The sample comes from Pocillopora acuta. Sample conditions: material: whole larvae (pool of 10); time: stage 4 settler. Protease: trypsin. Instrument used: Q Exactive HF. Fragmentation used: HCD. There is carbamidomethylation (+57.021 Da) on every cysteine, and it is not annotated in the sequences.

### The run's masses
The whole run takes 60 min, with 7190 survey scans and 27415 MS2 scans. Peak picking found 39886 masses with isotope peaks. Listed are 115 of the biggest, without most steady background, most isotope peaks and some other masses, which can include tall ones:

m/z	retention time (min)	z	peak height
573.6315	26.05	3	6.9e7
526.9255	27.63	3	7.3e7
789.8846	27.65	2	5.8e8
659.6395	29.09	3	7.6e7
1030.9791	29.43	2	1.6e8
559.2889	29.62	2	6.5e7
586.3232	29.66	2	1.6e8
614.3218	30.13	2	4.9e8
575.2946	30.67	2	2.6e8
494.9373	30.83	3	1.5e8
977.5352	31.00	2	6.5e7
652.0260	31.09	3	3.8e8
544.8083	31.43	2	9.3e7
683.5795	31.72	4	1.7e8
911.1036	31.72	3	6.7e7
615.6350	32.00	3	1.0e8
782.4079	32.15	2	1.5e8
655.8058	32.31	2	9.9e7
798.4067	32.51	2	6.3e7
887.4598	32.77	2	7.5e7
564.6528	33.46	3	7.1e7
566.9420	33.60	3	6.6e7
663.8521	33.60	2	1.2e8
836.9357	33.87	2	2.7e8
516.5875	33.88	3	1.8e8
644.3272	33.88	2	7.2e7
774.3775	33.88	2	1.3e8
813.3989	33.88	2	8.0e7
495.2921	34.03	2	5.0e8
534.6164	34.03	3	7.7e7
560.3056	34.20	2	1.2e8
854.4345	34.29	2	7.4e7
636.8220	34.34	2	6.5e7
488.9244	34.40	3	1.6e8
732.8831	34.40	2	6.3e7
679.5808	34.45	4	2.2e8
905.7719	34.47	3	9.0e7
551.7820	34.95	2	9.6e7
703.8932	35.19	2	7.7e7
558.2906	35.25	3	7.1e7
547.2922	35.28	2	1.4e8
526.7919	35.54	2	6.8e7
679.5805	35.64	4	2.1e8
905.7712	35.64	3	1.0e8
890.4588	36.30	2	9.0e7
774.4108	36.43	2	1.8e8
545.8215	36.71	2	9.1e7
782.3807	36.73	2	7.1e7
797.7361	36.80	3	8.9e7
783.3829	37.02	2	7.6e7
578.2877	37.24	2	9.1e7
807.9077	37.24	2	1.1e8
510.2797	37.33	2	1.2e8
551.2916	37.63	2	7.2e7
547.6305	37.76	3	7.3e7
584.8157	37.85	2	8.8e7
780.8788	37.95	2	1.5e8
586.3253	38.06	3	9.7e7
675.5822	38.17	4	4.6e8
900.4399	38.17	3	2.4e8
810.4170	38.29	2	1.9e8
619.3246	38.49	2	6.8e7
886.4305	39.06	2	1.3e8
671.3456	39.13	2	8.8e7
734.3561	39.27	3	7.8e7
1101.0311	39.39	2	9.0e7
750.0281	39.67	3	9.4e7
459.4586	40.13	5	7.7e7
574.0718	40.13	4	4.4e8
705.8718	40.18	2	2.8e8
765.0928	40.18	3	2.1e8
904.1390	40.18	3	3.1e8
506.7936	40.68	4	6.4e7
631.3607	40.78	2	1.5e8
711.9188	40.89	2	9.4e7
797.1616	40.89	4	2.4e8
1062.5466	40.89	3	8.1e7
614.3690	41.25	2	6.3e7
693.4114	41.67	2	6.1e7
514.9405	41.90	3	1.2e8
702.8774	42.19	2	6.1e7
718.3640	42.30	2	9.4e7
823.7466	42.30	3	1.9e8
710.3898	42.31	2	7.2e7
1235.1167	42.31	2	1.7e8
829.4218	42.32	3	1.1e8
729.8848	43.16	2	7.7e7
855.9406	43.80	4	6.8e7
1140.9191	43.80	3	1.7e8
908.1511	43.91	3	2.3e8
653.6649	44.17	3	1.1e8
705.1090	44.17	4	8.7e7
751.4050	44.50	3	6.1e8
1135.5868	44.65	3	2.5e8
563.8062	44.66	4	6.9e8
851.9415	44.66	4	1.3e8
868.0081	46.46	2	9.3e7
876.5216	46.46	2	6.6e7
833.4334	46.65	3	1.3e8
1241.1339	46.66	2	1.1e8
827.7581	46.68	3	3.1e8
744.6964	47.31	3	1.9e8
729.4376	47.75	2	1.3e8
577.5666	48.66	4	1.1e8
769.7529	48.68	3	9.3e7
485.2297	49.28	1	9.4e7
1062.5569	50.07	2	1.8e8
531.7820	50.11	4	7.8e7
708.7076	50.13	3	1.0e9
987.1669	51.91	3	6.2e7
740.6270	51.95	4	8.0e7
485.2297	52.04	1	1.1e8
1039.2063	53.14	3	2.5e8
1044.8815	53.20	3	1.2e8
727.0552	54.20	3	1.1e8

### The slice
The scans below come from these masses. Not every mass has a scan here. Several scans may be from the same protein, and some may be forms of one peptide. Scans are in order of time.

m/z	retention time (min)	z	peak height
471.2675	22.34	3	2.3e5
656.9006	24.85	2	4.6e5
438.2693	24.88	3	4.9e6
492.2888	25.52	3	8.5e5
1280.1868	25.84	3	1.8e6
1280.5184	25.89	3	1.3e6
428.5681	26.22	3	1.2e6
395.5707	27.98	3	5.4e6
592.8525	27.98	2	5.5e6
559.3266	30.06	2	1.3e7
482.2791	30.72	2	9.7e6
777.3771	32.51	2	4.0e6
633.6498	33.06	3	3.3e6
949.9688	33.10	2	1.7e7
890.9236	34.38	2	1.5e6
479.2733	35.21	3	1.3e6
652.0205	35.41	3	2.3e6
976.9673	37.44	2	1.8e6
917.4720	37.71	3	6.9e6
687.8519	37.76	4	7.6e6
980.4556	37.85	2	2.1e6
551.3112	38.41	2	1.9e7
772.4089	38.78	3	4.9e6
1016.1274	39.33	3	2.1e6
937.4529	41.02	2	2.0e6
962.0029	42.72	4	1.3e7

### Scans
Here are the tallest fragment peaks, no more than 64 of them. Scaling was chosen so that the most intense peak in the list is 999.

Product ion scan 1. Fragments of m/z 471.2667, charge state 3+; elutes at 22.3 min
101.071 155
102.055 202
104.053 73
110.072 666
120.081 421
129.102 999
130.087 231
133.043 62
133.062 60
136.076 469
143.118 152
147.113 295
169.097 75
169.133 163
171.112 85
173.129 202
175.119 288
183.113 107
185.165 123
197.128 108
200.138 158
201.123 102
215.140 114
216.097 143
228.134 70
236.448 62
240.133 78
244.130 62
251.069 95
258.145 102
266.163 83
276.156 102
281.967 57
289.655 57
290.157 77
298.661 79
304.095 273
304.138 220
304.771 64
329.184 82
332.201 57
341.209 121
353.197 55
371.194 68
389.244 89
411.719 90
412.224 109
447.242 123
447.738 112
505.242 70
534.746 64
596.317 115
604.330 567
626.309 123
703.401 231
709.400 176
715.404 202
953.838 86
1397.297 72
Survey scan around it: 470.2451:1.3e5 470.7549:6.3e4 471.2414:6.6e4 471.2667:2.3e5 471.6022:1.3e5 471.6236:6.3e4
Best candidate: KHGVSSLVSQIEK - 99%
Source protein: Uncharacterized protein (PMEA_00021566, A0AAU9VVV2, Pocillopora meandrina)
Fragment ions: [(147.113, "y1"), (276.156, "y2"), (389.244, "y3"), (604.330, "y5"), (703.401, "y6"), (266.163, "b2"), (596.317, "b6"), (298.661, "b6 2+"), (709.400, "b7"), (129.102, "y1-H2O"), (130.087, "y1-NH3"), (258.145, "y2-H2O"), (289.655, "b6-H2O 2+"), (244.130, "internal GVS"), (329.184, "internal SQI"), (371.194, "internal QIE"), (101.071, "immonium Q"), (102.055, "immonium E"), (110.072, "immonium H")]

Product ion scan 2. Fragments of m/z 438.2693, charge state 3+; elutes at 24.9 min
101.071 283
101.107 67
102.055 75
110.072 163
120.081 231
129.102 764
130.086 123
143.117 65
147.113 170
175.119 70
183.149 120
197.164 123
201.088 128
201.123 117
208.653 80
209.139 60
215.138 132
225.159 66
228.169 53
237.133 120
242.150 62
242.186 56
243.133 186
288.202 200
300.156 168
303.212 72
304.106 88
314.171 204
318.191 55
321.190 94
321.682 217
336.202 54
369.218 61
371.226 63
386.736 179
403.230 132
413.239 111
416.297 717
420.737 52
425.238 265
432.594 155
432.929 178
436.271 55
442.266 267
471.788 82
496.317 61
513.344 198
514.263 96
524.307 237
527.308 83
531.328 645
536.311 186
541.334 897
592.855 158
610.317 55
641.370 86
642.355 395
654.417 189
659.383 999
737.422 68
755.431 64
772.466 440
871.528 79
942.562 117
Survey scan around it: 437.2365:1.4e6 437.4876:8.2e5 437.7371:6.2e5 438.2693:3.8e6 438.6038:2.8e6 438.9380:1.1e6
Best candidate: KLEAVIQDLRK - 99%
Source protein: LTD domain-containing protein (pdam_00000788, A0A3M6TV08, Pocillopora damicornis)
Fragment ions: [(147.113, "y1"), (303.212, "y2"), (416.297, "y3"), (208.653, "y3 2+"), (531.328, "y4"), (659.383, "y5"), (772.466, "y6"), (386.736, "y6 2+"), (871.528, "y7"), (436.271, "y7 2+"), (942.562, "y8"), (471.788, "y8 2+"), (536.311, "y9 2+"), (592.855, "y10 2+"), (242.186, "b2"), (371.226, "b3"), (442.266, "b4"), (541.334, "b5"), (654.417, "b6"), (129.102, "y1-H2O"), (130.086, "y1-NH3"), (641.370, "y5-H2O"), (642.355, "y5-NH3"), (321.190, "y5-H2O 2+"), (321.682, "y5-NH3 2+"), (755.431, "y6-NH3"), (527.308, "y9-H2O 2+"), (225.159, "b2-NH3"), (425.238, "b4-NH3"), (524.307, "b5-NH3"), (101.107, "a1"), (432.594, "precursor-NH3 3+"), (201.088, "internal EA"), (215.138, "internal LE-CO"), (242.150, "internal IQ"), (243.133, "internal LE"), (300.156, "internal EAV"), (314.171, "internal LEA"), (413.239, "internal LEAV"), (101.071, "immonium Q"), (102.055, "immonium E"), (432.929, "precursor-NH3 3+ iso1")]

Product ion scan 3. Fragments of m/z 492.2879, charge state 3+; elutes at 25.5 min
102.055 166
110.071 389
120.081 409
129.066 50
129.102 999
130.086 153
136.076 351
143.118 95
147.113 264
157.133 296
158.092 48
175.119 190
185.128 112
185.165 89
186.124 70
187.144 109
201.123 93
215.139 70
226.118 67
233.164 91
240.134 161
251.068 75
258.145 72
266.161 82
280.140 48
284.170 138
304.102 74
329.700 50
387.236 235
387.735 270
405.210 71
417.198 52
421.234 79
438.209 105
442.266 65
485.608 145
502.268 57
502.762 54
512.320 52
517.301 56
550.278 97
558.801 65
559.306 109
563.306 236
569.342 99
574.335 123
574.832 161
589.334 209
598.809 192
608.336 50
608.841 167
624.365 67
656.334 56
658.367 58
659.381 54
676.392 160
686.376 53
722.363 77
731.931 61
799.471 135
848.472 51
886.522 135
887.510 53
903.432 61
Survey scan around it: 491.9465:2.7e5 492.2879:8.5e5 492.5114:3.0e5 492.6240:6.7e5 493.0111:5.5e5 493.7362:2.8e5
Best candidate: ALEKFPLLAAHHK - 99%
Source protein: Glutathione transferase (pdam_00025154, A0A3M6TM82, Pocillopora damicornis)
Fragment ions: [(147.113, "y1"), (284.170, "y2"), (421.234, "y3"), (563.306, "y5"), (676.392, "y6"), (886.522, "y8"), (517.301, "y9 2+"), (185.128, "b2"), (442.266, "b4"), (589.334, "b5"), (686.376, "b6"), (799.471, "b7"), (129.102, "y1-H2O"), (130.086, "y1-NH3"), (266.161, "y2-H2O"), (157.133, "a2"), (280.140, "internal AAH"), (405.210, "internal EKF"), (417.198, "internal AAHH"), (502.268, "internal EKFP"), (102.055, "immonium E"), (110.071, "immonium H"), (120.081, "immonium F")]

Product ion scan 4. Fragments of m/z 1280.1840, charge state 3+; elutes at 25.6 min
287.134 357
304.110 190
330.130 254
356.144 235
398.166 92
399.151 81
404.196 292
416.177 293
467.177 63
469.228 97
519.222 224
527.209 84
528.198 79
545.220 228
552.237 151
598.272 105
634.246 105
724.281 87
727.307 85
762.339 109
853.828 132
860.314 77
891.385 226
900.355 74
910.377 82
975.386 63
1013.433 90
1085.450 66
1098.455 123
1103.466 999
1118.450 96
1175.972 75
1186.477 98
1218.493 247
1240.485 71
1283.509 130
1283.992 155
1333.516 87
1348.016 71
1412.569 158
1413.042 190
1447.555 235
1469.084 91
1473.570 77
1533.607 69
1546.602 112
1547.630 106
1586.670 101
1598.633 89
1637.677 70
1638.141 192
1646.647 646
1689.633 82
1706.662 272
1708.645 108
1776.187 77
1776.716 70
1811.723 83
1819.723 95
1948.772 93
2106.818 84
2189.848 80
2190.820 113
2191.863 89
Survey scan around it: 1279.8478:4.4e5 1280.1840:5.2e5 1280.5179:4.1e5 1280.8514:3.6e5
Best candidate: SQAEEPEEIEESENESAEICVNDDPDEKDDCPK via the M+2 peak - 75% / SQAEEPEEIEESEN[+0.9840]ESAEICVNDDPDEKDDCPK via the M+1 peak - 20%
Either deamidation, or the instrument picked a heavier isotope.
Source protein: Uncharacterized protein (PMEA_00021566, A0AAU9VVV2, Pocillopora meandrina)
Fragment ions, taking the likeliest candidate: [(404.196, "y3"), (519.222, "y4"), (634.246, "y5"), (762.339, "y6"), (891.385, "y7"), (1103.466, "y9"), (552.237, "y9 2+"), (1218.493, "y10"), (1333.516, "y11"), (1447.555, "y12"), (724.281, "y12 2+"), (1546.602, "y13"), (1706.662, "y14"), (853.828, "y14 2+"), (1819.723, "y15"), (910.377, "y15 2+"), (1948.772, "y16"), (2106.818, "y18"), (1118.450, "y19 2+"), (1283.509, "y22 2+"), (1348.016, "y23 2+"), (1412.569, "y24 2+"), (1469.084, "y25 2+"), (1533.607, "y26 2+"), (1646.647, "y28 2+"), (287.134, "b3"), (416.177, "b4"), (545.220, "b5"), (900.355, "b8"), (1013.433, "b9"), (1085.450, "y9-H2O"), (1689.633, "y14-NH3"), (1637.677, "y28-H2O 2+"), (1638.141, "y28-NH3 2+"), (398.166, "b4-H2O"), (399.151, "b4-NH3"), (527.209, "b5-H2O"), (528.198, "b5-NH3"), (1708.645, "b30-NH3 2+"), (330.130, "internal AEE"), (356.144, "internal EEP"), (469.228, "internal PEEI"), (598.272, "internal PEEIE"), (727.307, "internal PEEIEE")]

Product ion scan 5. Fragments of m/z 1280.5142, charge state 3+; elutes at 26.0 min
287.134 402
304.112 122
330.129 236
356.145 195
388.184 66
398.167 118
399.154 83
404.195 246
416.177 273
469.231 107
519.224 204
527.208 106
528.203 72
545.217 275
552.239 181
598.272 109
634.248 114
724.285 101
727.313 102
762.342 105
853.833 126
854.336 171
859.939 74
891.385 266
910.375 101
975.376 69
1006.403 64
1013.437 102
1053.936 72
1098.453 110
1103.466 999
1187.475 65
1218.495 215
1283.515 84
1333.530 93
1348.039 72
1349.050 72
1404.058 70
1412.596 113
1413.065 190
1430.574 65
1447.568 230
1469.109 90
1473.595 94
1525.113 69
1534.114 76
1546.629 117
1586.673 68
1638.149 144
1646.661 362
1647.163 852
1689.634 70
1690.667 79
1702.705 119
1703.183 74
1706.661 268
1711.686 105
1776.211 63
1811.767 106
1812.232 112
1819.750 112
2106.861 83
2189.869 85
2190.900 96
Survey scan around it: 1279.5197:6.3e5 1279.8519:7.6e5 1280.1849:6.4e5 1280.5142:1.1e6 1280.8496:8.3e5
Best candidate: SQAEEPEEIEESENESAEICVNDDPDEKDDCPK via the M+3 peak - 55% / SQAEEPEEIEESEN[+0.9840]ESAEICVNDDPDEKDDCPK via the M+2 peak - 40%
Either deamidation, or the instrument picked a heavier isotope.
Source protein: Uncharacterized protein (PMEA_00021566, A0AAU9VVV2, Pocillopora meandrina)
Fragment ions, taking the likeliest candidate: [(404.195, "y3"), (519.224, "y4"), (634.248, "y5"), (762.342, "y6"), (891.385, "y7"), (1006.403, "y8"), (1103.466, "y9"), (552.239, "y9 2+"), (1218.495, "y10"), (1333.530, "y11"), (1447.568, "y12"), (724.285, "y12 2+"), (1546.629, "y13"), (1706.661, "y14"), (853.833, "y14 2+"), (1819.750, "y15"), (910.375, "y15 2+"), (2106.861, "y18"), (1053.936, "y18 2+"), (1283.515, "y22 2+"), (1348.039, "y23 2+"), (1469.109, "y25 2+"), (1646.661, "y28 2+"), (287.134, "b3"), (416.177, "b4"), (545.217, "b5"), (1013.437, "b9"), (1689.634, "y14-NH3"), (1404.058, "y24-NH3 2+"), (1525.113, "y26-NH3 2+"), (1638.149, "y28-NH3 2+"), (398.167, "b4-H2O"), (399.154, "b4-NH3"), (527.208, "b5-H2O"), (388.184, "a4"), (330.129, "internal AEE"), (356.145, "internal EEP"), (469.231, "internal PEEI"), (598.272, "internal PEEIE"), (727.313, "internal PEEIEE"), (854.336, "y14 2+ iso1"), (1647.163, "y28 2+ iso1")]

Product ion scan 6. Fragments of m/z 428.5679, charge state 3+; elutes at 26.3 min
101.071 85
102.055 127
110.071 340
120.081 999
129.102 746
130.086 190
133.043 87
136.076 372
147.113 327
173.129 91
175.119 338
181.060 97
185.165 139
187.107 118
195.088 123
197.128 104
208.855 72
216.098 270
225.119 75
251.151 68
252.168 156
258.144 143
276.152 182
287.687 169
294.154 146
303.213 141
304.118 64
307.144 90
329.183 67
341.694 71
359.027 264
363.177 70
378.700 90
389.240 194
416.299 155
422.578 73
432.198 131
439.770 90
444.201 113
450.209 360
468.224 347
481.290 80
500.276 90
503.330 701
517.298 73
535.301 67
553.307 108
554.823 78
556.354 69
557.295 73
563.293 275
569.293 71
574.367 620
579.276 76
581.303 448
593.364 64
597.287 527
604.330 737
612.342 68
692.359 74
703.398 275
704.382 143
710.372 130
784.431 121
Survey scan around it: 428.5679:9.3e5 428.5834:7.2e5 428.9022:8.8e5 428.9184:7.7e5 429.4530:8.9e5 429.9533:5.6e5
Relative to scan 1, this peptide measures about 128.10 Da lighter. The peaks in common include scan 1's y1, y2, y3, y5 and y6. Moved by the same mass: scan 1's b6 to 468.224 (b5 here), b7 to 581.303 (b6 here).
Best candidate: HGVSSLVSQIEK - 99%
Source protein: Uncharacterized protein (PMEA_00021566, A0AAU9VVV2, Pocillopora meandrina)
Fragment ions: [(147.113, "y1"), (276.152, "y2"), (389.240, "y3"), (517.298, "y4"), (604.330, "y5"), (703.398, "y6"), (195.088, "b2"), (294.154, "b3"), (468.224, "b5"), (581.303, "b6"), (569.293, "b11 2+"), (129.102, "y1-H2O"), (130.086, "y1-NH3"), (258.144, "y2-H2O"), (500.276, "y4-NH3"), (363.177, "b4-H2O"), (450.209, "b5-H2O"), (563.293, "b6-H2O"), (553.307, "a6"), (329.183, "internal SQI"), (101.071, "immonium Q"), (102.055, "immonium E"), (110.071, "immonium H")]

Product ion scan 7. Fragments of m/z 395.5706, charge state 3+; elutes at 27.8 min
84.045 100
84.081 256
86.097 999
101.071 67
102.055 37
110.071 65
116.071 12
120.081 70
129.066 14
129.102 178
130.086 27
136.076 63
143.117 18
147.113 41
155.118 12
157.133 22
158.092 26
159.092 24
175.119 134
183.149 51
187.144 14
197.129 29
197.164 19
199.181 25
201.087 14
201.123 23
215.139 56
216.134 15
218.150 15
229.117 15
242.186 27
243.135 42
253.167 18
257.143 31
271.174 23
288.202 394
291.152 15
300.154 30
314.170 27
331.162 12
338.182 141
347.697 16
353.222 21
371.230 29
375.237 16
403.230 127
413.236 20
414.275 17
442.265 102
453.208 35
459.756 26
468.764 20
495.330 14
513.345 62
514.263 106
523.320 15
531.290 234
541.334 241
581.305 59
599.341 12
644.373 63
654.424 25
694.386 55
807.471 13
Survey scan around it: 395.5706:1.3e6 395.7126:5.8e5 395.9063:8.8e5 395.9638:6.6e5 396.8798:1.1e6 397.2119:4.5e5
Relative to scan 2, the neutral mass is about 128.10 Da lighter. The peaks in common include that scan's b2, b3, b4, b5 and b6. Moved by the same mass: that scan's y2 to 175.119 (y1 here), y3 to 288.202 (y2 here), y4 to 403.230 (y3 here), y5 to 531.290 (y4 here), y6 to 644.373 (y5 here).
Best candidate: KLEAVIQDLR - 99%
Source protein: LTD domain-containing protein (pdam_00000788, A0A3M6TV08, Pocillopora damicornis)
Fragment ions: [(175.119, "y1"), (288.202, "y2"), (403.230, "y3"), (531.290, "y4"), (644.373, "y5"), (242.186, "b2"), (371.230, "b3"), (442.265, "b4"), (541.334, "b5"), (271.174, "b5 2+"), (654.424, "b6"), (158.092, "y1-NH3"), (514.263, "y4-NH3"), (257.143, "y4-H2O 2+"), (353.222, "b3-H2O"), (523.320, "b5-H2O"), (201.087, "internal EA"), (201.123, "internal DL-CO"), (215.139, "internal LE-CO"), (229.117, "internal DL"), (243.135, "internal LE"), (300.154, "internal EAV"), (314.170, "internal LEA"), (413.236, "internal LEAV"), (84.045, "immonium E-H2O"), (84.081, "immonium K-NH3"), (86.097, "immonium L/I"), (101.071, "immonium Q"), (102.055, "immonium E")]

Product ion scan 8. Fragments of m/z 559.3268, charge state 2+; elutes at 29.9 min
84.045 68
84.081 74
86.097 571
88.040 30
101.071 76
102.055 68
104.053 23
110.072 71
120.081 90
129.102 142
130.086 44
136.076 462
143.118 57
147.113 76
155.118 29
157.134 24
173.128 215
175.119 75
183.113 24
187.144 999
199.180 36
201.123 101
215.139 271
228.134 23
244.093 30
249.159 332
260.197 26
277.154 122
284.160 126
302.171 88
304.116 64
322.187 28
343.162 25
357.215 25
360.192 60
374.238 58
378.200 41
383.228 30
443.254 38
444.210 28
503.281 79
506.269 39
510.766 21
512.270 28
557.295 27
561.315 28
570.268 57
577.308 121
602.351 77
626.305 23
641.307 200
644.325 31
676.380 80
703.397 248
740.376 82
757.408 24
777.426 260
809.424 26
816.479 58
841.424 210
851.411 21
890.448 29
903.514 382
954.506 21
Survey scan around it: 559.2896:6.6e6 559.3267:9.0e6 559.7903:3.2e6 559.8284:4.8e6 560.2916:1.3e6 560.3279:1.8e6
Best candidate: TLSITVENIK - 99%
Source protein: LTD domain-containing protein (pdam_00000788, A0A3M6TV08, Pocillopora damicornis)
Fragment ions: [(147.113, "y1"), (260.197, "y2"), (374.238, "y3"), (503.281, "y4"), (602.351, "y5"), (703.397, "y6"), (816.479, "y7"), (903.514, "y8"), (215.139, "b2"), (302.171, "b3"), (129.102, "y1-H2O"), (130.086, "y1-NH3"), (357.215, "y3-NH3"), (443.254, "y8-H2O 2+"), (284.160, "b3-H2O"), (841.424, "b8-NH3"), (954.506, "b9-NH3"), (187.144, "a2"), (173.128, "internal LS-CO"), (183.113, "internal LS-H2O"), (201.123, "internal LS"), (228.134, "internal NI"), (244.093, "internal EN"), (343.162, "internal VEN"), (444.210, "internal TVEN"), (84.045, "immonium E-H2O"), (84.081, "immonium K-NH3"), (86.097, "immonium L/I"), (102.055, "immonium E")]

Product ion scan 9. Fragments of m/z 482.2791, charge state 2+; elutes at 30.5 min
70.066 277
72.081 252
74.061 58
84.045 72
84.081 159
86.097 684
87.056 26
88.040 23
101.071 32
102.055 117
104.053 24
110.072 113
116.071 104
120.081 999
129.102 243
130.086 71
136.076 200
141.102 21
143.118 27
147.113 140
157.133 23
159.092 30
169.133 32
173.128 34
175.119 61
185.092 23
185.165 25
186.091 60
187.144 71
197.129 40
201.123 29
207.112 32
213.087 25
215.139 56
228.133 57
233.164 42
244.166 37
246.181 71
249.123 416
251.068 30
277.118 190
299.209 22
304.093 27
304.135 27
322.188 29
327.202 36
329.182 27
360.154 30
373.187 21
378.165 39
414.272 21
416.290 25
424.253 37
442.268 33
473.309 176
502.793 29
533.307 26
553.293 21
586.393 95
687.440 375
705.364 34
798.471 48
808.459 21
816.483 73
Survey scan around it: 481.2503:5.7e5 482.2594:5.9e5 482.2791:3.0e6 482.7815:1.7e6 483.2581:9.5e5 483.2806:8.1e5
Best candidate: FETIGGLVK - 99%
Source protein: Uncharacterized protein (PMEA_00021566, A0AAU9VVV2, Pocillopora meandrina)
Fragment ions: [(147.113, "y1"), (246.181, "y2"), (416.290, "y4"), (473.309, "y5"), (586.393, "y6"), (687.440, "y7"), (816.483, "y8"), (277.118, "b2"), (378.165, "b3"), (129.102, "y1-H2O"), (130.086, "y1-NH3"), (798.471, "y8-H2O"), (360.154, "b3-H2O"), (249.123, "a2"), (187.144, "internal TI-CO"), (197.129, "internal TI-H2O"), (215.139, "internal TI"), (228.133, "internal IGG"), (327.202, "internal GGLV"), (329.182, "internal TIGG"), (72.081, "immonium V"), (74.061, "immonium T"), (84.045, "immonium E-H2O"), (84.081, "immonium K-NH3"), (86.097, "immonium L/I"), (102.055, "immonium E"), (120.081, "immonium F")]

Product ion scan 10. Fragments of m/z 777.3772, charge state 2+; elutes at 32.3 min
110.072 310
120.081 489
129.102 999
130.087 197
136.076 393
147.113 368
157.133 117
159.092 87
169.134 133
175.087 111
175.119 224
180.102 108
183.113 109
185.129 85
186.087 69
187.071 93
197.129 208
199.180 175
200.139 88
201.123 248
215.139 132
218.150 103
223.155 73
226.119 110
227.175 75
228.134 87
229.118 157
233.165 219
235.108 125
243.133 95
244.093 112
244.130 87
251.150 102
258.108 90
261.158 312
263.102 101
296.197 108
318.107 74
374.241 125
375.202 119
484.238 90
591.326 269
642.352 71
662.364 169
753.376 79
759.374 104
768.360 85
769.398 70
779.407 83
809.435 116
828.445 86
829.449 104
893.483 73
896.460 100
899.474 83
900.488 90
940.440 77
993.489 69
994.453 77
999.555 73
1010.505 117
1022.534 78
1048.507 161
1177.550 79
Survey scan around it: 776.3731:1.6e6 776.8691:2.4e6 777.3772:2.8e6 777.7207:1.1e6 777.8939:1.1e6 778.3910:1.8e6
Best candidate: IFNMGGNSEMVLNK - 90%
Source protein: Uncharacterized protein (PMEA_00021566, A0AAU9VVV2, Pocillopora meandrina)
Fragment ions: [(147.113, "y1"), (374.241, "y3"), (1048.507, "y10"), (261.158, "b2"), (375.202, "b3"), (129.102, "y1-H2O"), (130.087, "y1-NH3"), (244.130, "y2-NH3"), (233.165, "a2"), (120.081, "immonium F")]

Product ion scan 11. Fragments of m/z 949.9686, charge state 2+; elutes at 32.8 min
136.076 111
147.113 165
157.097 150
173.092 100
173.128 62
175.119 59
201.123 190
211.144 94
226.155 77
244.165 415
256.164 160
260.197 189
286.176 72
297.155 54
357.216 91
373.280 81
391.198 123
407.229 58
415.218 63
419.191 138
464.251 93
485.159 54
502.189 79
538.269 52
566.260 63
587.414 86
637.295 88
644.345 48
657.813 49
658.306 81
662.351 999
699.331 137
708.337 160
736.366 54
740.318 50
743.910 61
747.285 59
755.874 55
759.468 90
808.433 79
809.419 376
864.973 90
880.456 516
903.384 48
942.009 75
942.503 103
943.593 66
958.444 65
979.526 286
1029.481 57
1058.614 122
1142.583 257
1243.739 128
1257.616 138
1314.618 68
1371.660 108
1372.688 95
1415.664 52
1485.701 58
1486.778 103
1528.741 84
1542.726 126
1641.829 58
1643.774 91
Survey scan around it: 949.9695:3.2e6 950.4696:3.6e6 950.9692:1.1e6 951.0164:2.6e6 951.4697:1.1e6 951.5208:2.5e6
Best candidate: GVVTGNNDYVAFPTGYPK - 99%
Source protein: Uncharacterized protein (PMEA_00021566, A0AAU9VVV2, Pocillopora meandrina)
Fragment ions: [(147.113, "y1"), (244.165, "y2"), (407.229, "y3"), (464.251, "y4"), (662.351, "y6"), (809.419, "y7"), (880.456, "y8"), (979.526, "y9"), (1142.583, "y10"), (1257.616, "y11"), (1371.660, "y12"), (1485.701, "y13"), (1542.726, "y14"), (1643.774, "y15"), (157.097, "b2"), (256.164, "b3"), (357.216, "b4"), (226.155, "y2-H2O"), (644.345, "y6-H2O"), (740.318, "b8-NH3"), (903.384, "b9-NH3"), (173.128, "internal VT-CO"), (201.123, "internal VT"), (419.191, "internal PTGY"), (136.076, "immonium Y")]

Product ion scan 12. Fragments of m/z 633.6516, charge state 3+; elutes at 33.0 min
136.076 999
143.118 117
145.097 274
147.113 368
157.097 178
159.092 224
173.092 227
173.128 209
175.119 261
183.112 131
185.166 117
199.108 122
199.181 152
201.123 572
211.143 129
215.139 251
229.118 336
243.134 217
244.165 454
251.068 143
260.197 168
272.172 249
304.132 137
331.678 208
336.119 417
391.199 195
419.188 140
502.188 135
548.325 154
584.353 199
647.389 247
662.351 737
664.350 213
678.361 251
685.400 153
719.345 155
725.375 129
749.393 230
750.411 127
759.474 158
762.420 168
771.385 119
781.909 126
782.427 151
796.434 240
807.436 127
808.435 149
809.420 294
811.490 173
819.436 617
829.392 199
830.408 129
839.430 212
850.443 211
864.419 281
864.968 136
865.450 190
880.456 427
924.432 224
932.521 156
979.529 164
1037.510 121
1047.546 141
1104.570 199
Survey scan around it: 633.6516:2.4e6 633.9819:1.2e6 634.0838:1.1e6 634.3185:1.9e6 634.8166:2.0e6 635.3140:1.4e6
The same neutral mass as scan 11, at another charge and at about the same time. The peaks in common include scan 11's b2, y1, y2, y6, y7, y8 and y9.
Best candidate: GVVTGNNDYVAFPTGYPK - 90%
Source protein: Uncharacterized protein (PMEA_00021566, A0AAU9VVV2, Pocillopora meandrina)
Fragment ions: [(147.113, "y1"), (244.165, "y2"), (662.351, "y6"), (331.678, "y6 2+"), (809.420, "y7"), (880.456, "y8"), (979.529, "y9"), (157.097, "b2"), (136.076, "immonium Y")]

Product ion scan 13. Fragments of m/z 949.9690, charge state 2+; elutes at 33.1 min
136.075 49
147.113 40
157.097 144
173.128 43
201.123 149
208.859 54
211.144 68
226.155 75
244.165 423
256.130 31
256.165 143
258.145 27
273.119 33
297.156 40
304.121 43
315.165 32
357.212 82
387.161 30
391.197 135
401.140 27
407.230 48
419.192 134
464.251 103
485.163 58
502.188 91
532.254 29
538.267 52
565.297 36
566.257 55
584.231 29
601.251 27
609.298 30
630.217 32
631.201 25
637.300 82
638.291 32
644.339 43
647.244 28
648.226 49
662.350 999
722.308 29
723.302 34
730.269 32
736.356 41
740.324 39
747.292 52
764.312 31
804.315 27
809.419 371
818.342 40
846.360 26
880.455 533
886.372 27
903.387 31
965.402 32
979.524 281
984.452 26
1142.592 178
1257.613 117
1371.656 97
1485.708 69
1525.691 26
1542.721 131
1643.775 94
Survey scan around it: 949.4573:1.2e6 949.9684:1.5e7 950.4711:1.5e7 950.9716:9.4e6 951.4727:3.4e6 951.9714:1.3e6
Same precursor as scan 11 and at about the same time. The peaks in common include scan 11's y8, y9, y10, y11, y12, y13, y14 and y15.
Best candidate: GVVTGNNDYVAFPTGYPK - 99%
Source protein: Uncharacterized protein (PMEA_00021566, A0AAU9VVV2, Pocillopora meandrina)
Fragment ions: [(147.113, "y1"), (244.165, "y2"), (407.230, "y3"), (464.251, "y4"), (565.297, "y5"), (662.350, "y6"), (809.419, "y7"), (880.455, "y8"), (979.524, "y9"), (1142.592, "y10"), (1257.613, "y11"), (1371.656, "y12"), (1485.708, "y13"), (1542.721, "y14"), (1643.775, "y15"), (157.097, "b2"), (256.165, "b3"), (357.212, "b4"), (226.155, "y2-H2O"), (644.339, "y6-H2O"), (1525.691, "y14-NH3"), (740.324, "b8-NH3"), (903.387, "b9-NH3"), (173.128, "internal VT-CO"), (201.123, "internal VT"), (256.130, "internal PTG"), (258.145, "internal VTG"), (273.119, "internal TGN"), (387.161, "internal TGNN"), (401.140, "internal GNND"), (419.192, "internal PTGY"), (136.075, "immonium Y")]

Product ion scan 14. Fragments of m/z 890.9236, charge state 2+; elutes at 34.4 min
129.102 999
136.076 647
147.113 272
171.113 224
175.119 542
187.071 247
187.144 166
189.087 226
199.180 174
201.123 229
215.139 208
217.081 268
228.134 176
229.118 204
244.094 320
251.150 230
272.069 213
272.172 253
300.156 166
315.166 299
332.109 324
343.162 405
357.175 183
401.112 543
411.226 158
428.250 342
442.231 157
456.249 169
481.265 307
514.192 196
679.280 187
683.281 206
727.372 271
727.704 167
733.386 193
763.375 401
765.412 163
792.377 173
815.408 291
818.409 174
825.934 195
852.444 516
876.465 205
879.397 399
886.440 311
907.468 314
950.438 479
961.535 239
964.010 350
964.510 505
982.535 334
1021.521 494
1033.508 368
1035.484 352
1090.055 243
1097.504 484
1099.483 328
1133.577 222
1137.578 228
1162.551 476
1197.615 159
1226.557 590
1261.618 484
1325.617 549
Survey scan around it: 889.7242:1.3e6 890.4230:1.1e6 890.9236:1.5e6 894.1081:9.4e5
Best candidate: IGEGVVEFASLNDM[+15.9949]QR - 90%
Source protein: RRM domain-containing protein (pdam_00006365, A0A3M6TR45, Pocillopora damicornis)
Fragment ions: [(175.119, "y1"), (679.280, "y5"), (792.377, "y6"), (879.397, "y7"), (950.438, "y8"), (1097.504, "y9"), (1226.557, "y10"), (1325.617, "y11"), (171.113, "b2"), (300.156, "b3"), (357.175, "b4"), (456.249, "b5"), (886.440, "y8-CH4SO"), (1033.508, "y9-CH4SO"), (1162.551, "y10-CH4SO"), (1261.618, "y11-CH4SO"), (428.250, "a5"), (244.094, "internal GEG"), (315.166, "internal SLN"), (343.162, "internal LND")]

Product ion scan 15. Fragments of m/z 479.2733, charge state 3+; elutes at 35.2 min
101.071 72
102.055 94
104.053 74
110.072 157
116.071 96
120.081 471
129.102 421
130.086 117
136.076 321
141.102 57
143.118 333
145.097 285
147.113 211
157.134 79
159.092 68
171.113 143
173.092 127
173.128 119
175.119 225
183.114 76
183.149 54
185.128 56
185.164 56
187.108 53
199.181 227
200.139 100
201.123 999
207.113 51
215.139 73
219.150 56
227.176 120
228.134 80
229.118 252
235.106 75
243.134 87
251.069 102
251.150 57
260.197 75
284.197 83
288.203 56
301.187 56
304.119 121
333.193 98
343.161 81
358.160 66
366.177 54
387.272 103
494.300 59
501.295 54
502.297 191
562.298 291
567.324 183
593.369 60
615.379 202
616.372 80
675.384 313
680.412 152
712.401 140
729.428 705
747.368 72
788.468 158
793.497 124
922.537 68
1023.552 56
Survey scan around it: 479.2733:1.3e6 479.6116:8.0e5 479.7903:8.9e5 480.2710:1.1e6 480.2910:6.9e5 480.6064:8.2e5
Best candidate: TALDLEILTYRK - 90%
Source protein: LTD domain-containing protein (pdam_00000788, A0A3M6TV08, Pocillopora damicornis)
Fragment ions: [(147.113, "y1"), (567.324, "y4"), (680.412, "y5"), (793.497, "y6"), (922.537, "y7"), (173.092, "b2"), (129.102, "y1-H2O"), (130.086, "y1-NH3"), (145.097, "a2"), (102.055, "immonium E"), (136.076, "immonium Y")]

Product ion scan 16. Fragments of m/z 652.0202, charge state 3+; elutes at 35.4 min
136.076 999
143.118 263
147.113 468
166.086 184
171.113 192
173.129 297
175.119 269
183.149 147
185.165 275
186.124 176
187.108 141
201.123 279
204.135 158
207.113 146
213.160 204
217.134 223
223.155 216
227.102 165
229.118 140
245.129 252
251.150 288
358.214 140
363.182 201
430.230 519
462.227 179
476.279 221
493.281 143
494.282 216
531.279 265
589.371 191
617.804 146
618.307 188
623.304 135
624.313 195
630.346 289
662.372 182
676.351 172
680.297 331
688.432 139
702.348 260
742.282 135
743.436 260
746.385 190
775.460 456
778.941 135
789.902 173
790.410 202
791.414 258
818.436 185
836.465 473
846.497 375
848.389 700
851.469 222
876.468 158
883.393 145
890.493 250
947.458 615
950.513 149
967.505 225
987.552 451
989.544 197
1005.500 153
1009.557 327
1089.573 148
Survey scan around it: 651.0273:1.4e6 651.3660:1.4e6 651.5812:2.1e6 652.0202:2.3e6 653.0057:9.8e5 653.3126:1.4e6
Best candidate: ASGKPPLGQMPFIVTPEGK - 99%
Source protein: Glutathione transferase (pdam_00025154, A0A3M6TM82, Pocillopora damicornis)
Fragment ions: [(147.113, "y1"), (204.135, "y2"), (430.230, "y4"), (531.279, "y5"), (630.346, "y6"), (743.436, "y7"), (890.493, "y8"), (987.552, "y9"), (494.282, "y9 2+"), (836.465, "b9"), (967.505, "b10"), (186.124, "y2-H2O"), (187.108, "y2-NH3"), (358.214, "internal PFI"), (493.281, "internal PPLGQ")]

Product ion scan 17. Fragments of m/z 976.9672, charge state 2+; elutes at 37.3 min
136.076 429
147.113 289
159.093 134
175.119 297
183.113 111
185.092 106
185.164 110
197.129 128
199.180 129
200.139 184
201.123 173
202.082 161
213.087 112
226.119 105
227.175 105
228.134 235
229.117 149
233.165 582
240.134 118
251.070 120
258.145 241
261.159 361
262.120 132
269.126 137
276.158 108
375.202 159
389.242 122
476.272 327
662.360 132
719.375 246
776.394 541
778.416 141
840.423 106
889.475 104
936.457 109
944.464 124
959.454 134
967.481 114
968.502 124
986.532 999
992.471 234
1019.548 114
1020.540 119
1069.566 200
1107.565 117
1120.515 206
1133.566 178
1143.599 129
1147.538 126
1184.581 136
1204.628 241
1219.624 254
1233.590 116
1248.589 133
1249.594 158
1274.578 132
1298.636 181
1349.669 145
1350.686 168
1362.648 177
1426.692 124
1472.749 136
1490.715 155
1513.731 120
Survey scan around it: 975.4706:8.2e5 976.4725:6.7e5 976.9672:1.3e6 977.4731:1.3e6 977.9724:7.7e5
Best candidate: LFNSGANDM[+15.9949]PLGGWSLEK via the M+1 peak - 99%
Source protein: LTD domain-containing protein (pdam_00000788, A0A3M6TV08, Pocillopora damicornis)
Fragment ions: [(147.113, "y1"), (276.158, "y2"), (389.242, "y3"), (476.272, "y4"), (662.360, "y5"), (719.375, "y6"), (776.394, "y7"), (889.475, "y8"), (986.532, "y9"), (1133.566, "y10"), (1248.589, "y11"), (1362.648, "y12"), (1490.715, "y14"), (261.159, "b2"), (375.202, "b3"), (258.145, "y2-H2O"), (968.502, "y9-H2O"), (1069.566, "y10-CH4SO"), (1298.636, "y12-CH4SO"), (1426.692, "y14-CH4SO"), (1513.731, "y15-CH4SO"), (233.165, "a2"), (944.464, "precursor-CH4SO 2+"), (183.113, "internal SL-H2O"), (201.123, "internal SL"), (202.082, "internal NS"), (228.134, "internal LGG"), (262.120, "internal FN"), (159.093, "immonium W"), (1249.594, "y11 iso1")]

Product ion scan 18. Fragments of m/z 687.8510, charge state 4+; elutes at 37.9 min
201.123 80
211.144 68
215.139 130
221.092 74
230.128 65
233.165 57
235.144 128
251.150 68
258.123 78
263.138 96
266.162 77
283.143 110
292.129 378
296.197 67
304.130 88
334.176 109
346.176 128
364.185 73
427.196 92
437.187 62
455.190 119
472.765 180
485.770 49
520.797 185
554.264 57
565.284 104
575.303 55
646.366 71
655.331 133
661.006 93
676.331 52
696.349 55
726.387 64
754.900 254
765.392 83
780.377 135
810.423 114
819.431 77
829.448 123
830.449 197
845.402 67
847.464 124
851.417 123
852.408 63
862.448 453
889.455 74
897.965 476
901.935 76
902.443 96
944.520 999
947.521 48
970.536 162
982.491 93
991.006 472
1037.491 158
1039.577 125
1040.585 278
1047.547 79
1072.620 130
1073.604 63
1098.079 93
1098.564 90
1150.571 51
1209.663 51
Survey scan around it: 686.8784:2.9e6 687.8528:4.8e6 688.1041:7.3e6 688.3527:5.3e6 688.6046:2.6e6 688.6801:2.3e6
Best candidate: SGFYVTIWASQGGGQHKPPSELVFR - 99%
Source protein: LTD domain-containing protein (pdam_00000788, A0A3M6TV08, Pocillopora damicornis)
Fragment ions: [(847.464, "y7"), (944.520, "y8"), (472.765, "y8 2+"), (1072.620, "y9"), (1209.663, "y10"), (726.387, "y13 2+"), (754.900, "y14 2+"), (862.448, "y16 2+"), (575.303, "y16 3+"), (897.965, "y17 2+"), (991.006, "y18 2+"), (661.006, "y18 3+"), (1047.547, "y19 2+"), (1098.079, "y20 2+"), (765.392, "y21 3+"), (292.129, "b3"), (455.190, "b4"), (554.264, "b5"), (646.366, "y5-NH3"), (829.448, "y7-H2O"), (830.449, "y7-NH3"), (810.423, "y15-NH3 2+"), (889.455, "y17-NH3 2+"), (982.491, "y18-NH3 2+"), (437.187, "b4-H2O"), (427.196, "a4"), (201.123, "internal VT"), (215.139, "internal TI"), (230.128, "internal WA-CO"), (235.144, "internal YV-CO"), (258.123, "internal WA"), (263.138, "internal YV"), (266.162, "internal HK"), (346.176, "internal YVT-H2O"), (364.185, "internal YVT")]

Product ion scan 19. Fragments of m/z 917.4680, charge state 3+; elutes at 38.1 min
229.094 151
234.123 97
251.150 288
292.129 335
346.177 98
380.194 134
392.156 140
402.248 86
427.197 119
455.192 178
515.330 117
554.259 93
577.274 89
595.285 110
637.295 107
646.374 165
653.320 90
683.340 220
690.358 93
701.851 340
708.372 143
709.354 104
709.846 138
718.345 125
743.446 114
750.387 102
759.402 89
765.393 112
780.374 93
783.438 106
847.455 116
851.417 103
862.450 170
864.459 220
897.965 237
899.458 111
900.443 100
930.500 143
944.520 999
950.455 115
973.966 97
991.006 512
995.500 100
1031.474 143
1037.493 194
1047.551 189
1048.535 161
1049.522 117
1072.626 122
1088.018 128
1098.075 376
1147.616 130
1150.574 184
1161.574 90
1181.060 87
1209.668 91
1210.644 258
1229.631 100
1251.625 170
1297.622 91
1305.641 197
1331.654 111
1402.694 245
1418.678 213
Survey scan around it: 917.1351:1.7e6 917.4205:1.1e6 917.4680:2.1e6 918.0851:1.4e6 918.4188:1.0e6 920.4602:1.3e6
Best candidate: SGFYVTIWASQGGGQHKPPSELVFR via the M+2 peak - 99%
Source protein: LTD domain-containing protein (pdam_00000788, A0A3M6TV08, Pocillopora damicornis)
Fragment ions: [(847.455, "y7"), (944.520, "y8"), (1072.626, "y9"), (1209.668, "y10"), (862.450, "y16 2+"), (897.965, "y17 2+"), (991.006, "y18 2+"), (1047.551, "y19 2+"), (1098.075, "y20 2+"), (1147.616, "y21 2+"), (292.129, "b3"), (455.192, "b4"), (554.259, "b5"), (1297.622, "b12"), (637.295, "b6-H2O"), (750.387, "b7-H2O"), (427.197, "a4")]

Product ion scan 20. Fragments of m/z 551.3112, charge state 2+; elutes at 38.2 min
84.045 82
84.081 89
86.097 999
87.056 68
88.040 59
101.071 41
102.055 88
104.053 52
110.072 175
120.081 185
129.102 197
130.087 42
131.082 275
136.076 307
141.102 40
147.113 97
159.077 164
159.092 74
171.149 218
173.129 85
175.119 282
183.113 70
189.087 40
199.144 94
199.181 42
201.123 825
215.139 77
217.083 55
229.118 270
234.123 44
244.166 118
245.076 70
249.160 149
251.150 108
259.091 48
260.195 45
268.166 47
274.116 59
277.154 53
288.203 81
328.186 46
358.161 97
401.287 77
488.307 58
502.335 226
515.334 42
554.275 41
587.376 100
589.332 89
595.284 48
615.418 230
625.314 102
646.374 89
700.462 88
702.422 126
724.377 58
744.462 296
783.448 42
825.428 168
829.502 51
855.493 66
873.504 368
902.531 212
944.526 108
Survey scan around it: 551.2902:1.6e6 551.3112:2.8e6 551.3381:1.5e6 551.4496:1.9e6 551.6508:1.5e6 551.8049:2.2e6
Best candidate: DLEELTLIR - 99%
Source protein: LTD domain-containing protein (pdam_00000788, A0A3M6TV08, Pocillopora damicornis)
Fragment ions: [(175.119, "y1"), (288.203, "y2"), (401.287, "y3"), (502.335, "y4"), (615.418, "y5"), (744.462, "y6"), (873.504, "y7"), (229.118, "b2"), (358.161, "b3"), (855.493, "y7-H2O"), (88.040, "a1"), (201.123, "a2"), (215.139, "internal LT"), (259.091, "internal EE"), (84.045, "immonium E-H2O"), (86.097, "immonium L/I"), (102.055, "immonium E")]

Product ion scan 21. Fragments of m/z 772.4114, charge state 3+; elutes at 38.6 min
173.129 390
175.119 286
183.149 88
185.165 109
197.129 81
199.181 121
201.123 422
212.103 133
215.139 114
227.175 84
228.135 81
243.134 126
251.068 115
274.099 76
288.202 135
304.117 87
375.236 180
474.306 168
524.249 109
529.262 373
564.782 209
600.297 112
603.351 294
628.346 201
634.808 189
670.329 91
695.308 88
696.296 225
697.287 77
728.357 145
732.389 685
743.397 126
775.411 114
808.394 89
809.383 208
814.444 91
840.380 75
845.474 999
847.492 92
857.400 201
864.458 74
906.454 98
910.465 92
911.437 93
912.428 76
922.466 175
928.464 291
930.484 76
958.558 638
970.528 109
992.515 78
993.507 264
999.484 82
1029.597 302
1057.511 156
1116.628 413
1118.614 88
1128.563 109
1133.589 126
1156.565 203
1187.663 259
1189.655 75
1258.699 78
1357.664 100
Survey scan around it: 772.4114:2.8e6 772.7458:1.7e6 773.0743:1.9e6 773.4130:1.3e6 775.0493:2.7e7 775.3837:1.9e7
Best candidate: no confident match

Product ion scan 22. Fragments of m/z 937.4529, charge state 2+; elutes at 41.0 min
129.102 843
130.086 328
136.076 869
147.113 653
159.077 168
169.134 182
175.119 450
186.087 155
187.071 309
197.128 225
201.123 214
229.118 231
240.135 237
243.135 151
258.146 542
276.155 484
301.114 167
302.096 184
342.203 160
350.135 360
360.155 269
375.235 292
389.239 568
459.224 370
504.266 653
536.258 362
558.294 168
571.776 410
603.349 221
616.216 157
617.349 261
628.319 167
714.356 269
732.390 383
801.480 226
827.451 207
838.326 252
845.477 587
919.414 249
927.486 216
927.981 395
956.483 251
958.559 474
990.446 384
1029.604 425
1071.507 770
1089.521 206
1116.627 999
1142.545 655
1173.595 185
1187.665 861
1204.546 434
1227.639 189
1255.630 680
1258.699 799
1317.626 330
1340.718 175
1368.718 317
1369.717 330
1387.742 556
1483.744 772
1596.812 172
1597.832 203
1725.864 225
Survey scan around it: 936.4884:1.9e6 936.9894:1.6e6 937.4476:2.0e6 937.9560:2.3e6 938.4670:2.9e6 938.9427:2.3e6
Best candidate: no peptide assigned

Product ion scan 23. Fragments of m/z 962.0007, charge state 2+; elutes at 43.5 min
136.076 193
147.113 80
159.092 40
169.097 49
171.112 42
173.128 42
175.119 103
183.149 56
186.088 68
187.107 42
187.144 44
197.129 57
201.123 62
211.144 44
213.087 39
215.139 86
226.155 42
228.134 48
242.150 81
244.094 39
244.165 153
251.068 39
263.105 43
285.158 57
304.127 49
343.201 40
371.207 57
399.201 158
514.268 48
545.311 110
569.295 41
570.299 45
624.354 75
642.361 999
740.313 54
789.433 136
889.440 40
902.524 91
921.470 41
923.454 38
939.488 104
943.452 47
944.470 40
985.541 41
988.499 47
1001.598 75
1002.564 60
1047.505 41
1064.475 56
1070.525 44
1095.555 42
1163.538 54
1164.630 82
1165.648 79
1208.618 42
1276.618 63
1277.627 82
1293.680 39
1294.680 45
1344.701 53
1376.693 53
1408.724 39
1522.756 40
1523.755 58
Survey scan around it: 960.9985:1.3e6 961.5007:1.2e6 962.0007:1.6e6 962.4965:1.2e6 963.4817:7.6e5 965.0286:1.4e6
Best candidate: GALTGNNEYVLFPPGFPK via the M+2 peak - 70% / GALTGNN[+0.9840]EYVLFPPGFPK via the M+1 peak - 30%
Either deamidation, or the instrument picked a heavier isotope.
Source protein: Uncharacterized protein (PMEA_00021566, A0AAU9VVV2, Pocillopora meandrina)
Fragment ions, taking the likeliest candidate: [(147.113, "y1"), (244.165, "y2"), (545.311, "y5"), (642.361, "y6"), (789.433, "y7"), (902.524, "y8"), (1001.598, "y9"), (1164.630, "y10"), (1293.680, "y11"), (242.150, "b3"), (343.201, "b4"), (514.268, "b6"), (1376.693, "b13"), (226.155, "y2-H2O"), (740.313, "b8-NH3"), (187.144, "internal LT-CO"), (197.129, "internal LT-H2O"), (215.139, "internal LT"), (244.094, "internal NE"), (136.076, "immonium Y"), (1294.680, "y11 iso1")]

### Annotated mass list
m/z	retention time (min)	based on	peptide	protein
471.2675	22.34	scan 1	KHGVSSLVSQIEK	Uncharacterized protein (A0AAU9VVV2)
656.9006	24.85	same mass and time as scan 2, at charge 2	KLEAVIQDLRK	LTD domain-containing protein (A0A3M6TV08)
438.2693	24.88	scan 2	KLEAVIQDLRK	LTD domain-containing protein (A0A3M6TV08)
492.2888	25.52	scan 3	ALEKFPLLAAHHK	Glutathione transferase (A0A3M6TM82)
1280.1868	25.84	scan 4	SQAEEPEEIEESENESAEICVNDDPDEKDDCPK via the M+2 peak (uncertain)	Uncharacterized protein (A0AAU9VVV2)
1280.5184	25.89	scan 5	SQAEEPEEIEESENESAEICVNDDPDEKDDCPK via the M+3 peak (uncertain)	Uncharacterized protein (A0AAU9VVV2)
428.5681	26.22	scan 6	HGVSSLVSQIEK	Uncharacterized protein (A0AAU9VVV2)
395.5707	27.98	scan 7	KLEAVIQDLR	LTD domain-containing protein (A0A3M6TV08)
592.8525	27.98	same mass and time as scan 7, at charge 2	KLEAVIQDLR	LTD domain-containing protein (A0A3M6TV08)
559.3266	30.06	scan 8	TLSITVENIK	LTD domain-containing protein (A0A3M6TV08)
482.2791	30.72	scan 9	FETIGGLVK	Uncharacterized protein (A0AAU9VVV2)
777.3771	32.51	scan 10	IFNMGGNSEMVLNK	Uncharacterized protein (A0AAU9VVV2)
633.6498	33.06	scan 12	GVVTGNNDYVAFPTGYPK	Uncharacterized protein (A0AAU9VVV2)
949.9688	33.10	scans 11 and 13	GVVTGNNDYVAFPTGYPK	Uncharacterized protein (A0AAU9VVV2)
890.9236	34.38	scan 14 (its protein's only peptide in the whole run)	IGEGVVEFASLNDM[+15.9949]QR	RRM domain-containing protein (A0A3M6TR45) (rests on one peptide)
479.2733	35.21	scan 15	TALDLEILTYRK	LTD domain-containing protein (A0A3M6TV08)
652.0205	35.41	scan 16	ASGKPPLGQMPFIVTPEGK	Glutathione transferase (A0A3M6TM82)
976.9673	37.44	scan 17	LFNSGANDM[+15.9949]PLGGWSLEK via the M+1 peak	LTD domain-containing protein (A0A3M6TV08)
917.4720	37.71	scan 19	SGFYVTIWASQGGGQHKPPSELVFR via the M+2 peak	LTD domain-containing protein (A0A3M6TV08)
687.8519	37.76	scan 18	SGFYVTIWASQGGGQHKPPSELVFR	LTD domain-containing protein (A0A3M6TV08)
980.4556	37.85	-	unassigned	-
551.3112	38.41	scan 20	DLEELTLIR	LTD domain-containing protein (A0A3M6TV08)
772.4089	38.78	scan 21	unassigned	-
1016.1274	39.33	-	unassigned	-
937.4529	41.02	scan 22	unassigned	-
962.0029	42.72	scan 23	GALTGNNEYVLFPPGFPK via the M+2 peak (uncertain)	Uncharacterized protein (A0AAU9VVV2)

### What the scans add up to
- Scans 1, 4, 5, 6, 9, 10, 11, 12, 13 and 23: 7 peptides of Uncharacterized protein (PMEA_00021566, A0AAU9VVV2, Pocillopora meandrina). These scans cover residues 110-122, 221-253, 268-294 and 586-617 of its 679 residues.
- Scans 2, 7, 8, 15, 17, 18, 19 and 20: 7 peptides of LTD domain-containing protein (pdam_00000788, A0A3M6TV08, Pocillopora damicornis). These scans cover residues 156-166, 283-291, 296-305, 369-380, 444-461 and 481-505 of its 566 residues.
- Scans 3 and 16: 2 peptides of Glutathione transferase (pdam_00025154, A0A3M6TM82, Pocillopora damicornis). These scans cover residues 44-62 and 223-235 of its 255 residues.